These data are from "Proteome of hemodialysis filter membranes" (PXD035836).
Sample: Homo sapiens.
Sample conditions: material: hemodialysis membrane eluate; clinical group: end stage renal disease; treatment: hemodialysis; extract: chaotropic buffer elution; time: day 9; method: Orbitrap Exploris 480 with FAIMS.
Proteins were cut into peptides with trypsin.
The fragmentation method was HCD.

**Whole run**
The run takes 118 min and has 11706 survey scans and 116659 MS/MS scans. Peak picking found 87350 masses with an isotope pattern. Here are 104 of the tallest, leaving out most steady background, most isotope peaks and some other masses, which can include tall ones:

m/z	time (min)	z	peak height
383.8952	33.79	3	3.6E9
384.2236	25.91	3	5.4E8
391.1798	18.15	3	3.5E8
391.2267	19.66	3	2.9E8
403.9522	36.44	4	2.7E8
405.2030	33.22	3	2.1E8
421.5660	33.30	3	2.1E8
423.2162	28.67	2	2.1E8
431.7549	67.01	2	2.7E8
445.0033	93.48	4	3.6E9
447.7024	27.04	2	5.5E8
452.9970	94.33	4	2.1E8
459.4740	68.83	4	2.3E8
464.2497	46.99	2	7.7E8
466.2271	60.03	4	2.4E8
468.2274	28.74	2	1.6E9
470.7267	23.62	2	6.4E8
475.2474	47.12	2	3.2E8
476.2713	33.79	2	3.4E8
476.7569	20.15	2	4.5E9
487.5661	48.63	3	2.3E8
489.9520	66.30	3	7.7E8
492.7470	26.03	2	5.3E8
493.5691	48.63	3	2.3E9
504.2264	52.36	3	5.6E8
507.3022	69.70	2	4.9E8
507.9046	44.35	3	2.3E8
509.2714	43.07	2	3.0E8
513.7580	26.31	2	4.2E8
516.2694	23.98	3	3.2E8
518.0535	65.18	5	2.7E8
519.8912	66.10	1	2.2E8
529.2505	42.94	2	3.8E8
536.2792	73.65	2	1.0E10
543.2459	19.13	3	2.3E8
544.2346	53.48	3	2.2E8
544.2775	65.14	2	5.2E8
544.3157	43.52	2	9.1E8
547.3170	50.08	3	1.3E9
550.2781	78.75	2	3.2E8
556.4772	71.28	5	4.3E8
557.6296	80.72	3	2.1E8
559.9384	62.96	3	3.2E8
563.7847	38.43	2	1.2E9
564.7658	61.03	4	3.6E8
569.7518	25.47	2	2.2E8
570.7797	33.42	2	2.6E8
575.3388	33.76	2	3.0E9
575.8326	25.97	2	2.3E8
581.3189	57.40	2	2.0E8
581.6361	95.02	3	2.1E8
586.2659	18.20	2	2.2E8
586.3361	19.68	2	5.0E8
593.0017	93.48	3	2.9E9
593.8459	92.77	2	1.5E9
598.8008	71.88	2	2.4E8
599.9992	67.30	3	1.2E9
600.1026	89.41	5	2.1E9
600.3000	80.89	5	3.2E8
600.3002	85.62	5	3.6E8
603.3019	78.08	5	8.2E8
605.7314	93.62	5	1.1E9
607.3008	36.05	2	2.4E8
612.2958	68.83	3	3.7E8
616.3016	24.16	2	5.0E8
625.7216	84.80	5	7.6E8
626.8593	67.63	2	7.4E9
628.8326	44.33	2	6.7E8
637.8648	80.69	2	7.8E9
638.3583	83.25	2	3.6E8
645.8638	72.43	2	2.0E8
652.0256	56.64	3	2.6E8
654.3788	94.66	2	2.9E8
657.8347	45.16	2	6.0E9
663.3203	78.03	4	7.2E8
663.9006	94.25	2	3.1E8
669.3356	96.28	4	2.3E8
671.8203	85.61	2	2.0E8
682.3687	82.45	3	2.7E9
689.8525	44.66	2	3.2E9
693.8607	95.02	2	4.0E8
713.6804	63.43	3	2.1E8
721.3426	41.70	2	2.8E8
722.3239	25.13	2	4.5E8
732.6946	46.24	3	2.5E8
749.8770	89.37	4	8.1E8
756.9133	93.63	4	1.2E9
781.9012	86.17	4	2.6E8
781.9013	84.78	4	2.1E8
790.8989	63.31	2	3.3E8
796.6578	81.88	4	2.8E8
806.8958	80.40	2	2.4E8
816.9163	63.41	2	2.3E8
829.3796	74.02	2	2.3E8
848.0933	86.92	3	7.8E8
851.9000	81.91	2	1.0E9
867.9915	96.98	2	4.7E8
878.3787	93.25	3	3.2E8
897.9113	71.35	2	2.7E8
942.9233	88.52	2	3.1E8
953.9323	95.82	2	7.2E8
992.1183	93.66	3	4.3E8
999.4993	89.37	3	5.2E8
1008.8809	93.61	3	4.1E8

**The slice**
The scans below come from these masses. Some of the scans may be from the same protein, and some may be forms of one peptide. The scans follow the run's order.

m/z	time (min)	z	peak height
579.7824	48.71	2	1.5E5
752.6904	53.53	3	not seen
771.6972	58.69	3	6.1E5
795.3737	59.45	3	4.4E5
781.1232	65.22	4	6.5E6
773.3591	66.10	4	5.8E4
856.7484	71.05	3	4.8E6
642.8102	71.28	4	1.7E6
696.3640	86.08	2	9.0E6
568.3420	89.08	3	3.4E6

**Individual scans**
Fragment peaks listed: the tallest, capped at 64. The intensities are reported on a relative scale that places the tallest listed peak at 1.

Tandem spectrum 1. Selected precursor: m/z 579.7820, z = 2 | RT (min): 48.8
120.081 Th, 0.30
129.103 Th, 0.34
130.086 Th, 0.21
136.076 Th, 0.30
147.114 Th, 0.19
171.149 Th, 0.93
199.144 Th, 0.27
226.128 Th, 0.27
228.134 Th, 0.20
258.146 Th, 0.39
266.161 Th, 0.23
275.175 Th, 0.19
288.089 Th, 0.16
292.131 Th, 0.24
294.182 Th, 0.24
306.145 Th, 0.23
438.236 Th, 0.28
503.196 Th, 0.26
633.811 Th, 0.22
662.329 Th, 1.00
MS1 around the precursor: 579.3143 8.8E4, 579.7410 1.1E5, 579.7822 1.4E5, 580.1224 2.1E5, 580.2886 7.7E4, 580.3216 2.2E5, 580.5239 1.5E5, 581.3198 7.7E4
Marked peaks: 147.11 = y1; 294.18 = y2; 438.24 = y4; 258.15 = b2; 129.10 = y1-H2O; 130.09 = y1-NH3; 292.13 = internal GSF; 120.08 = imm. F; 136.08 = imm. Y
First choice: KEYYHGSFK
Reliability: 80%
Other possibilities: none found

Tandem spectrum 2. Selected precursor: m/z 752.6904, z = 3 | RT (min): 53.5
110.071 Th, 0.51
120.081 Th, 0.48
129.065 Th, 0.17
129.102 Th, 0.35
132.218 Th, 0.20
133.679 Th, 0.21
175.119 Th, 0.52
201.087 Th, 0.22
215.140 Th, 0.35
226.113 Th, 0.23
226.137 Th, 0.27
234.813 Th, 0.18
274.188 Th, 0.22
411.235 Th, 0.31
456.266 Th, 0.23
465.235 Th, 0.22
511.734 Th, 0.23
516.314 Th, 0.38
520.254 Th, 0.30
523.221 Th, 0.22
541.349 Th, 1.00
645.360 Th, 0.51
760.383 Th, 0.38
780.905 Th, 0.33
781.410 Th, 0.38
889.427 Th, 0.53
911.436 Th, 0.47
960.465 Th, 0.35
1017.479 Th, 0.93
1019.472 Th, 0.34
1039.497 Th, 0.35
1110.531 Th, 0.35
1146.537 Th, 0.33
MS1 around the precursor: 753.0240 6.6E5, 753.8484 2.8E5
Marked peaks: 175.12 = y1; 274.19 = y2; 516.31 = y4; 645.36 = y5; 760.38 = y6; 889.43 = y7; 960.47 = y8; 1017.48 = y9; 1146.54 = y10; 456.27 = b3; 911.44 = b8; 1039.50 = b9; 520.25 = b9^2+; 1110.53 = b10; 511.73 = b9-NH3^2+; 129.07 = internal GA; 201.09 = internal AE
First choice: WLRPEDGGQAEGAEDELEVR
Reliability: 99%
Other possibilities: none found

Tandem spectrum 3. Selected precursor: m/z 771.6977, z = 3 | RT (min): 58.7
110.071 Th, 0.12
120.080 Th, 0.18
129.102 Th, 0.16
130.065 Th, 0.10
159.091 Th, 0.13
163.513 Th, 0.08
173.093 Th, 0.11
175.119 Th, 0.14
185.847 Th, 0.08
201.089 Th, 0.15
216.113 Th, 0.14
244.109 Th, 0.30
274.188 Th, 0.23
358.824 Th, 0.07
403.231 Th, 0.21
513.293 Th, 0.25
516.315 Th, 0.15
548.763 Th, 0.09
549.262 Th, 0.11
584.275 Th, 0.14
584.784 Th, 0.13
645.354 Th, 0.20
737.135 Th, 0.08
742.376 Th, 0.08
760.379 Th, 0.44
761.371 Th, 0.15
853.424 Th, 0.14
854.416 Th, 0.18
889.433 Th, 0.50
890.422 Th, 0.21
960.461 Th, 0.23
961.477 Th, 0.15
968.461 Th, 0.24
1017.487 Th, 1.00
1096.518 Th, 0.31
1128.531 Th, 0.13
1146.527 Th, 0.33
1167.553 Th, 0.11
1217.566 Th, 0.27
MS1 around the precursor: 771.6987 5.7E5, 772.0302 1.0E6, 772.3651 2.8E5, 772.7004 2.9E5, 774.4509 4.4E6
Relative to scan 2, the neutral mass is about 57.02 Da heavier. Recurring here: scan 2's y2, y4, y5, y6, y7, y8, y9 and y10. Moved by the same mass, divided by the ion's charge: scan 2's b3 to 513.29 (b4 here), b8 to 968.46 (b9 here), b9 to 1096.52 (b10 here), b9^2+ to 548.76 (b10^2+ here), b10 to 1167.55 (b11 here).
Marked peaks: 175.12 = y1; 274.19 = y2; 403.23 = y3; 516.32 = y4; 645.35 = y5; 760.38 = y6; 889.43 = y7; 960.46 = y8; 1017.49 = y9; 1146.53 = y10; 1217.57 = y11; 1128.53 = y20^2+; 244.11 = b2; 513.29 = b4; 854.42 = b7; 968.46 = b9; 1096.52 = b10; 548.76 = b10^2+; 1167.55 = b11; 584.28 = b11^2+; 742.38 = y6-H2O; 216.11 = a2; 173.09 = internal AE-CO; 201.09 = internal AE; 159.09 = imm. W; 549.26 = b10^2+ isotope
First choice: GWLRPEDGGQAEGAEDELEVR
Reliability: 99%
Other possibilities: none found

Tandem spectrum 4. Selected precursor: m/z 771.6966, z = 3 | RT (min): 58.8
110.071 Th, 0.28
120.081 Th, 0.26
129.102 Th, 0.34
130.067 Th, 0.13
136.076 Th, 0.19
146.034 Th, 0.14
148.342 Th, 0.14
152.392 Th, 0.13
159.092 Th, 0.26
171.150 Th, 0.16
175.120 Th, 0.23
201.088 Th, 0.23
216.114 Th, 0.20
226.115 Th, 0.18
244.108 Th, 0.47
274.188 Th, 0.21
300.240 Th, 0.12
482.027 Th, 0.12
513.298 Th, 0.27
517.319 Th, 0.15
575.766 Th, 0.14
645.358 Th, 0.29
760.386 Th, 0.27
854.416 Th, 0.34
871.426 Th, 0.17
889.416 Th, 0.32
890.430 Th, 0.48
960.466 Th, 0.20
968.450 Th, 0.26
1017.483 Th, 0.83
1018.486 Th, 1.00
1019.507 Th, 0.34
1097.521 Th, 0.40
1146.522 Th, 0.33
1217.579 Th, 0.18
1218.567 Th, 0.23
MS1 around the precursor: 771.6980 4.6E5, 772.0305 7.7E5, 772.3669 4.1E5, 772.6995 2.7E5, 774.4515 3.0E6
Same precursor as scan 3 and at about the same time. Recurring here: that scan's y2, y5, y6, y7, y8, y9, y10 and y11.
Marked peaks: 175.12 = y1; 274.19 = y2; 645.36 = y5; 760.39 = y6; 889.42 = y7; 960.47 = y8; 1017.48 = y9; 1146.52 = y10; 1217.58 = y11; 244.11 = b2; 513.30 = b4; 854.42 = b7; 968.45 = b9; 871.43 = y7-H2O; 575.77 = b11-NH3^2+; 216.11 = a2; 201.09 = internal AE; 159.09 = imm. W; 1018.49 = y9 isotope
First choice: GWLRPEDGGQAEGAEDELEVR
Reliability: 99%
Other possibilities: none found

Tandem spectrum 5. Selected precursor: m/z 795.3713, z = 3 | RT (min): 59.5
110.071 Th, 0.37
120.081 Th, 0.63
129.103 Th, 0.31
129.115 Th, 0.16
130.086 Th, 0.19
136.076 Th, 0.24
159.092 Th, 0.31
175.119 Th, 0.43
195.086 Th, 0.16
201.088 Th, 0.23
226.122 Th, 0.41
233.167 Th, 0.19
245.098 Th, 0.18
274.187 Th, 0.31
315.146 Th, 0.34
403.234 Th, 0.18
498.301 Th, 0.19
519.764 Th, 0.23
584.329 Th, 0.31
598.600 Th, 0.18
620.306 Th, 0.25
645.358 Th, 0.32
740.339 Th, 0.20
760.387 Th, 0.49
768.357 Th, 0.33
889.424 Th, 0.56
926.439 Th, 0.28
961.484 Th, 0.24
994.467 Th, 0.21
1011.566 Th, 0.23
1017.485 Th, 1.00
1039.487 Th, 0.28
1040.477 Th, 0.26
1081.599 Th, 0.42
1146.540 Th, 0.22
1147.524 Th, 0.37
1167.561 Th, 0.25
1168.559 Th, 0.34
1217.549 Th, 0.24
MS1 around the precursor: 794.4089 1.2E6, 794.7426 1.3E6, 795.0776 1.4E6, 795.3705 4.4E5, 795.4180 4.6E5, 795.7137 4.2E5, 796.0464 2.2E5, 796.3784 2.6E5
Relative to scan 3, this peptide measures about 71.02 Da heavier. The peaks in common include that scan's y2, y3, y5, y6, y7, y9, y10 and y11. Shifted by that mass: that scan's b4 to 584.33 (b5 here), b9 to 1039.49 (b10 here), b10 to 1167.56 (b11 here).
Marked peaks: 175.12 = y1; 274.19 = y2; 403.23 = y3; 645.36 = y5; 760.39 = y6; 889.42 = y7; 1017.49 = y9; 1146.54 = y10; 1217.55 = y11; 315.15 = b3; 584.33 = b5; 1039.49 = b10; 1167.56 = b11; 498.30 = y4-H2O; 201.09 = internal AE; 129.12 = imm. R; 159.09 = imm. W; 1168.56 = b11 isotope
First choice: AGWLRPEDGGQAEGAEDELEVR
Reliability: 99%
Other possibilities: none found

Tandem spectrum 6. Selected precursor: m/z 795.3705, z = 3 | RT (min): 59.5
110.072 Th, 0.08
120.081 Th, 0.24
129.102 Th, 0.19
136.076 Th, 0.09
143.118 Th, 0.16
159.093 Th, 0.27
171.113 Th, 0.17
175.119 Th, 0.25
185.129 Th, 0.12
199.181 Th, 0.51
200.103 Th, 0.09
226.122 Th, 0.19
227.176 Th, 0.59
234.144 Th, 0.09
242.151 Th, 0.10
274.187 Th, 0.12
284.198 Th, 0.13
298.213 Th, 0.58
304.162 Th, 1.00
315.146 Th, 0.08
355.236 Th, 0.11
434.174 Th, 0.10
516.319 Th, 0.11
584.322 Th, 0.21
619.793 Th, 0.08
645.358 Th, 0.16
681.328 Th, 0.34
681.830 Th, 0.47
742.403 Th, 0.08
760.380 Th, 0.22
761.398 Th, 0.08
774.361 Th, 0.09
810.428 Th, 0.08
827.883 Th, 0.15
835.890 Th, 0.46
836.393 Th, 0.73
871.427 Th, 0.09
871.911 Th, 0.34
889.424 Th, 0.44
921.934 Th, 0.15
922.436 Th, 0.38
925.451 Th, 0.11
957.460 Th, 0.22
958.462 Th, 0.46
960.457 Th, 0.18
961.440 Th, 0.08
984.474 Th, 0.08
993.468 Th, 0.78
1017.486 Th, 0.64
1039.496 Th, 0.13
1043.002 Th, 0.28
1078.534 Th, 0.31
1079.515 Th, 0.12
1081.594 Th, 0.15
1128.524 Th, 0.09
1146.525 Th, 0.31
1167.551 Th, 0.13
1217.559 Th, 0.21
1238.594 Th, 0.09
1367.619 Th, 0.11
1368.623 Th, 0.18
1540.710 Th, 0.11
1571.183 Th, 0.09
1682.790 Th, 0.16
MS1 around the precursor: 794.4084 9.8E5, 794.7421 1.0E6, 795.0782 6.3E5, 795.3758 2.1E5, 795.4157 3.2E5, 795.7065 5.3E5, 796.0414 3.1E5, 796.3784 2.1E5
Same precursor as scan 5 and at about the same time. The peaks in common include that scan's y1, y2, y5, y6, y7, y9, y10 and y11.
Marked peaks: 175.12 = y1; 274.19 = y2; 516.32 = y4; 645.36 = y5; 760.38 = y6; 889.42 = y7; 960.46 = y8; 1017.49 = y9; 1146.53 = y10; 1217.56 = y11; 1128.52 = y20^2+; 315.15 = b3; 584.32 = b5; 810.43 = b7; 925.45 = b8; 1039.50 = b10; 1167.55 = b11; 1238.59 = b12; 619.79 = b12^2+; 1367.62 = b13; 871.43 = y7-H2O; 159.09 = imm. W; 1368.62 = b13 isotope
First choice: AGWLRPEDGGQAEGAEDELEVR
Reliability: 99%
Other possibilities: none found

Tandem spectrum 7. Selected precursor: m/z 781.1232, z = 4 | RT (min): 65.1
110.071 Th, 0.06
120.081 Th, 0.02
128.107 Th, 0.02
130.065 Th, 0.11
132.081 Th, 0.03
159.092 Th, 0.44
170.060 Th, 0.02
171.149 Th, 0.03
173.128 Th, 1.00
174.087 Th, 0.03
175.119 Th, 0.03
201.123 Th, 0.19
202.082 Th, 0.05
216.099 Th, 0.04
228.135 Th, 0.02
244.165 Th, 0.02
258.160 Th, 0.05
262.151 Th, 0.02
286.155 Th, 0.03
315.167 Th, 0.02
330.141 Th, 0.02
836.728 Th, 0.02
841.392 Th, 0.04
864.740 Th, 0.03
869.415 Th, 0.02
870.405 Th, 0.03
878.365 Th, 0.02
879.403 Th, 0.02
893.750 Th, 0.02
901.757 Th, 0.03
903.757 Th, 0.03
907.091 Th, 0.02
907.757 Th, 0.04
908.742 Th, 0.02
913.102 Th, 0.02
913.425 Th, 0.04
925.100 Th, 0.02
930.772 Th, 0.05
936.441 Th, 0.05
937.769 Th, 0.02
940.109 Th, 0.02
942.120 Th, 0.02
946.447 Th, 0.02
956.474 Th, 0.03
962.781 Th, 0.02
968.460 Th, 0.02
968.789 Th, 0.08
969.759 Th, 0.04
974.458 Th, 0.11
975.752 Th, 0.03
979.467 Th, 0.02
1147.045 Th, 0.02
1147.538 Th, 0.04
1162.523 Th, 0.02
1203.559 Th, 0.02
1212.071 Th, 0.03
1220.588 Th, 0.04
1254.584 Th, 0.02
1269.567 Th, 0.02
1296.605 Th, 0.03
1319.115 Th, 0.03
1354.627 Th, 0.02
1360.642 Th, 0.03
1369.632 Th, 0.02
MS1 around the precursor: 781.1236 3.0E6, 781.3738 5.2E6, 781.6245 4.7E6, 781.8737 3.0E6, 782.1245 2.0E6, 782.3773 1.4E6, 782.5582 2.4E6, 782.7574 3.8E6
Marked peaks: 175.12 = y1; 216.10 = b2; 315.17 = b3; 286.16 = y3-NH3; 159.09 = imm. W
First choice: QSVGNEAEIWLGLNDMAAEGTWVDMTGAR
Reliability: 60%
Other possibilities: none found

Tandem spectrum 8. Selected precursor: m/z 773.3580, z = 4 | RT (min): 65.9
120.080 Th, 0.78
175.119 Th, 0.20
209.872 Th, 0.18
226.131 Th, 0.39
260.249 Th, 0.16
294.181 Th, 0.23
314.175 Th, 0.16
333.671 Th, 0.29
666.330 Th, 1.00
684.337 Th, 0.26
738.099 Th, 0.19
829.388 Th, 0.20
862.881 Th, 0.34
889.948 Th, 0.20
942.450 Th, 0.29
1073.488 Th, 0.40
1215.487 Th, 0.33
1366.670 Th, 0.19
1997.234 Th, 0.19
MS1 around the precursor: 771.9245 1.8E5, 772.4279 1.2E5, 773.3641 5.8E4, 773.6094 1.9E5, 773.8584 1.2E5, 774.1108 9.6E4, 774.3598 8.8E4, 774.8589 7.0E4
Marked peaks: 175.12 = y1; 666.33 = y6; 333.67 = y6^2+; 942.45 = y8; 1073.49 = y9; 1366.67 = y12; 889.95 = y16^2+; 1215.49 = b10; 862.88 = b15^2+; 294.18 = internal PPV; 120.08 = imm. F
First choice: GEFYSENHHNPPPFAPPVMEFPAAHDR
Reliability: 90%
Other possibilities: none found

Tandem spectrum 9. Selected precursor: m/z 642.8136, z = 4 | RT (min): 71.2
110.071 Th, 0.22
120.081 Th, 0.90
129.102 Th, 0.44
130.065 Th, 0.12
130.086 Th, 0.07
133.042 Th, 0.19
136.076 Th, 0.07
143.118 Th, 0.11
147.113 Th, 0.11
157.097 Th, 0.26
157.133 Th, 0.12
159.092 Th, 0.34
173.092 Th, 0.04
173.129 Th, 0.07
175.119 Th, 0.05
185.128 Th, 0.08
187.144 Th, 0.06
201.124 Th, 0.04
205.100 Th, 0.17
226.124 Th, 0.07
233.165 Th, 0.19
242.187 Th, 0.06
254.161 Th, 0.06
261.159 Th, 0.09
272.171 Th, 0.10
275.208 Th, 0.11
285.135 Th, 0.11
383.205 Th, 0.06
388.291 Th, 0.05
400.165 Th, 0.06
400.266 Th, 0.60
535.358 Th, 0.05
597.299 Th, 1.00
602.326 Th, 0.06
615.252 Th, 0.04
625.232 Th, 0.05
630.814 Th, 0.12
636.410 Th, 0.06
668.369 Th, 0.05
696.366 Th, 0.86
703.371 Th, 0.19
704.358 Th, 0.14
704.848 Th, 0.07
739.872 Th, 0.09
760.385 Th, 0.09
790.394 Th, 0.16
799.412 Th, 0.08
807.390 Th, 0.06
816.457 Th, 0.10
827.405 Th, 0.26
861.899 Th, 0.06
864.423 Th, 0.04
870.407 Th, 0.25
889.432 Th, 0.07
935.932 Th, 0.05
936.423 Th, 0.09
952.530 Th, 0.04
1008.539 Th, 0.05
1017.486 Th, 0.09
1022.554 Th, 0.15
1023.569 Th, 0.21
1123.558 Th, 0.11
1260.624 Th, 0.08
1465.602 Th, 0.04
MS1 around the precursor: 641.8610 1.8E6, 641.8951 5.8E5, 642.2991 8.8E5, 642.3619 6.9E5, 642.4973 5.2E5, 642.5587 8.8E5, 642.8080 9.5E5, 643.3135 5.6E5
Against scan 5, the neutral mass is about 184.13 Da heavier. The peaks in common include that scan's y1, y6, y7 and y9.
Marked peaks: 175.12 = y1; 760.39 = y6; 889.43 = y7; 1017.49 = y9; 185.13 = b2; 157.13 = a2; 159.09 = imm. W
First choice: ALAGWLRPEDGGQAEGAEDELEVR
Reliability: 60%
Other possibilities: none found

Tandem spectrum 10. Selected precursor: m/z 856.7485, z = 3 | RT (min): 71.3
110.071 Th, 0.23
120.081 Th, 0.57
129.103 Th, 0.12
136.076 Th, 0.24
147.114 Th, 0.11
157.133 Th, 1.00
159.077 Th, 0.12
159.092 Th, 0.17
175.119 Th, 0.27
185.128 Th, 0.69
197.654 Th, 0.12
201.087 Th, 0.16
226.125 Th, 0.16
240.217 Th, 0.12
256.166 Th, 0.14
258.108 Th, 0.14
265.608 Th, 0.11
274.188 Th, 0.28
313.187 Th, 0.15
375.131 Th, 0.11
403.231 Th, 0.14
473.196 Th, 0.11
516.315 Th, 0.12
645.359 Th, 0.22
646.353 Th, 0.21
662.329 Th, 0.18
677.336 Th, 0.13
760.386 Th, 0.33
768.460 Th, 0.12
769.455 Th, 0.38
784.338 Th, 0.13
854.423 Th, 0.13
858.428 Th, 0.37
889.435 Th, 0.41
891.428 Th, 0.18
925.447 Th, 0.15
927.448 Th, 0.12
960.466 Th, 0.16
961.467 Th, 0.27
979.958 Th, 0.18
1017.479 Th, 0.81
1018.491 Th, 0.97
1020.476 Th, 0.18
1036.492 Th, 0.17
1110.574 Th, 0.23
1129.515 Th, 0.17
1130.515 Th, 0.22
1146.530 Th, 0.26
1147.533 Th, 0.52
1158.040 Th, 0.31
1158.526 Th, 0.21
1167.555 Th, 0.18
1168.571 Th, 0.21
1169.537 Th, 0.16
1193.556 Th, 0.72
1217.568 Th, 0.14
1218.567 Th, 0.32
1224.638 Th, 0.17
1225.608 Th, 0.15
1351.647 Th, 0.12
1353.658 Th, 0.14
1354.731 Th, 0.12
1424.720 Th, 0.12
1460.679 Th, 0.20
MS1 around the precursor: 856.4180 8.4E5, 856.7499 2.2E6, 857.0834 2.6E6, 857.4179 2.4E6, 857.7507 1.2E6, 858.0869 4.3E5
Compared with scan 5, this peptide measures about 184.13 Da heavier. Recurring here: that scan's y2, y3, y5, y6, y7, y9, y10 and y11. Shifted by that mass: scan 5's b5 to 768.46 (b7 here).
Marked peaks: 175.12 = y1; 274.19 = y2; 403.23 = y3; 516.32 = y4; 645.36 = y5; 760.39 = y6; 889.44 = y7; 960.47 = y8; 1017.48 = y9; 1146.53 = y10; 1217.57 = y11; 185.13 = b2; 256.17 = b3; 313.19 = b4; 768.46 = b7; 157.13 = a2; 258.11 = internal AEG; 159.09 = imm. W; 1018.49 = y9 isotope
First choice: ALAGWLRPEDGGQAEGAEDELEVR
Reliability: 99%
Other possibilities: none found

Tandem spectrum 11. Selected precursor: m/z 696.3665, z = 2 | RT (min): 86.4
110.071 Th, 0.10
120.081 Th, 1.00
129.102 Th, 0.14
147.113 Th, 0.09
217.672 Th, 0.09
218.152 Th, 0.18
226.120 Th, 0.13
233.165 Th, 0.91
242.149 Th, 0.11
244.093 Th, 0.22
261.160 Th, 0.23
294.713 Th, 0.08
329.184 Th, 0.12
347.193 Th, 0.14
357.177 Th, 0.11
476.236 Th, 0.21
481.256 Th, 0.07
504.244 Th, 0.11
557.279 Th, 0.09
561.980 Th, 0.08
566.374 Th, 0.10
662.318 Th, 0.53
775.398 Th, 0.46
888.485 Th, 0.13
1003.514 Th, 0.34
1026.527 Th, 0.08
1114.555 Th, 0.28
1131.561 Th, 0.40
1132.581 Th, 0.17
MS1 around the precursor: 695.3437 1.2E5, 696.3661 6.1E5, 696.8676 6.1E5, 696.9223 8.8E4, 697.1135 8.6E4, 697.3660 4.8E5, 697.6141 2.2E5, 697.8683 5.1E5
Marked peaks: 147.11 = y1; 218.15 = y2; 347.19 = y3; 476.24 = y4; 662.32 = y5; 775.40 = y6; 888.49 = y7; 1003.51 = y8; 1131.56 = y9; 261.16 = b2; 504.24 = b4; 129.10 = y1-H2O; 329.18 = y3-H2O; 1114.56 = y9-NH3; 557.28 = y9-H2O^2+; 233.17 = a2; 242.15 = internal LQ; 244.09 = internal QD; 357.18 = internal LQD; 120.08 = imm. F
First choice: FLQDILWEEAK
Reliability: 99%
Other possibilities: none found

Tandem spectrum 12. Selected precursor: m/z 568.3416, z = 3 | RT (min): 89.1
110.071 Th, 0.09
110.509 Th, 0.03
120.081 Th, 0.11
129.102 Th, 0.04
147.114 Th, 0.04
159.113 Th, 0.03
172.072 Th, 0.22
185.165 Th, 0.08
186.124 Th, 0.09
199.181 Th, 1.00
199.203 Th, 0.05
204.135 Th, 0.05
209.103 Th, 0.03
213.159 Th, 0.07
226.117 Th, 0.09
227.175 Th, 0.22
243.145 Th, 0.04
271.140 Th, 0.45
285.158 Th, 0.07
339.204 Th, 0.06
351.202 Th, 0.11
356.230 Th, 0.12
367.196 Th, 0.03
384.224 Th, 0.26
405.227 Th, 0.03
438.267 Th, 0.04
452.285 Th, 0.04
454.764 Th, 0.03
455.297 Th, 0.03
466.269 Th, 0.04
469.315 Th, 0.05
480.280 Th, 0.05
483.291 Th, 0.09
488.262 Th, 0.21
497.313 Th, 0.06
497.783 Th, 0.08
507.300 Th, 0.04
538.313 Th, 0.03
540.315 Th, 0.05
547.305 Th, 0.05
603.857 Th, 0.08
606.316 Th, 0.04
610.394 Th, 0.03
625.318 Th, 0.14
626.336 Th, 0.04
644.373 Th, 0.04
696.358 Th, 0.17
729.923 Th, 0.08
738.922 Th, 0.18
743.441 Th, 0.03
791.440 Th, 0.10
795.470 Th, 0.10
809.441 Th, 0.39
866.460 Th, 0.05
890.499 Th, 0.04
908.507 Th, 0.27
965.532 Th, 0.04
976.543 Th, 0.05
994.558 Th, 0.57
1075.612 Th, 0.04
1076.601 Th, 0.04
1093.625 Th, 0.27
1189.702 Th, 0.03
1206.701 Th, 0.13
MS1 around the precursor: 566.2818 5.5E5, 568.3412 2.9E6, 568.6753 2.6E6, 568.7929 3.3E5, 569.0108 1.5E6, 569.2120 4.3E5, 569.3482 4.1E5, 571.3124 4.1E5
Marked peaks: 147.11 = y1; 159.11 = y3^2+; 610.39 = y6; 438.27 = b4; 696.36 = b6; 994.56 = b9; 497.78 = b9^2+; 1093.63 = b10; 743.44 = b14^2+; 129.10 = y1-H2O; 976.54 = b9-H2O; 1075.61 = b10-H2O; 1076.60 = b10-NH3; 538.31 = b10-H2O^2+
First choice: KPVP[+15.9949]EEKVAVPVPVAK
Reliability: 15%
Other possibilities: KP[+15.9949]VPEEKVAVPVPVAK, probability 10%

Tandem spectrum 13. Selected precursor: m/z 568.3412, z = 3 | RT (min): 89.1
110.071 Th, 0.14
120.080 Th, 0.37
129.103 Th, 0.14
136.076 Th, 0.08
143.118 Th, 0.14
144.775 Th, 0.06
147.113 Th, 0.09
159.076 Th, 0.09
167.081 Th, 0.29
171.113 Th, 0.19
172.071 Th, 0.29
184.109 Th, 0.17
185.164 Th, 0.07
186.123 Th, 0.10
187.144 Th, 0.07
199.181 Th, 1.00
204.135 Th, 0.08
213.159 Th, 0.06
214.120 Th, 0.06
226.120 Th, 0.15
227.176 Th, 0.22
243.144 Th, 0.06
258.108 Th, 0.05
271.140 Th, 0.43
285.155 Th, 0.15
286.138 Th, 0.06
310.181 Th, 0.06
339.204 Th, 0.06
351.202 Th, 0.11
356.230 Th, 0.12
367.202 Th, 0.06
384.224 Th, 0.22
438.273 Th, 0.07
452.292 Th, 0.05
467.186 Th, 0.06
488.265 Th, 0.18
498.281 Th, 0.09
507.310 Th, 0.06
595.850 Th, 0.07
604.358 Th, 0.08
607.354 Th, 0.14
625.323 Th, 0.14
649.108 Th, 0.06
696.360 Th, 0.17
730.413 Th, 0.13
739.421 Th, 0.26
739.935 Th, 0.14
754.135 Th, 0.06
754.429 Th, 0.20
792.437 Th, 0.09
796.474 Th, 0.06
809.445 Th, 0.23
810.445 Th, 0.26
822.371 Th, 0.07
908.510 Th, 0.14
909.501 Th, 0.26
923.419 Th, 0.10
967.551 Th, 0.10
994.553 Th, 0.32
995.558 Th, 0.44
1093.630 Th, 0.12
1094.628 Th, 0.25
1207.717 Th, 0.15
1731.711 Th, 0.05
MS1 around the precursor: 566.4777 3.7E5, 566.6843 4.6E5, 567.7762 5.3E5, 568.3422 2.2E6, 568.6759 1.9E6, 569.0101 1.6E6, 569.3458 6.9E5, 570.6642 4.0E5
Marked peaks: 147.11 = y1; 171.11 = b3^2+; 438.27 = b4; 696.36 = b6; 994.55 = b9; 1093.63 = b10; 595.85 = b11^2+; 129.10 = y1-H2O
First choice: KP[+15.9949]VPEEKVAVPVPVAK
Reliability: 20%
Other possibilities: KPVP[+15.9949]EEKVAVPVPVAK, probability 20%

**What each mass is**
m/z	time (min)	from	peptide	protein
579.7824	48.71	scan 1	KEYYHGSFK (uncertain)	TMPRSS11A, if the peptide is right
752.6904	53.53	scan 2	WLRPEDGGQAEGAEDELEVR	GHRL
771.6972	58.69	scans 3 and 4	GWLRPEDGGQAEGAEDELEVR	GHRL
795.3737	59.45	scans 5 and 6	AGWLRPEDGGQAEGAEDELEVR	GHRL
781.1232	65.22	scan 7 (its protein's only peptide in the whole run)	QSVGNEAEIWLGLNDMAAEGTWVDMTGAR (uncertain)	CLEC3B, if the peptide is right (rests on one peptide)
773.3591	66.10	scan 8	GEFYSENHHNPPPFAPPVMEFPAAHDR	BPI
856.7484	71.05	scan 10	ALAGWLRPEDGGQAEGAEDELEVR	GHRL
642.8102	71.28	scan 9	ALAGWLRPEDGGQAEGAEDELEVR (uncertain)	GHRL, if the peptide is right
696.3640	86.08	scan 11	FLQDILWEEAK	GHRL
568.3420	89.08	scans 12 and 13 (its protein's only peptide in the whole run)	KP[+15.9949]VPEEKVAVPVPVAK (only a guess)	TTN, if the peptide is right (rests on one peptide)

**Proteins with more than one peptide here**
- Scans 2, 3, 4, 5, 6, 10 and 11: 5 peptides of Appetite-regulating hormone (GHRL, Q9UBU3). These scans cover residues 52-75 and 101-111 of its 117 residues. Scan 9 may belong here too.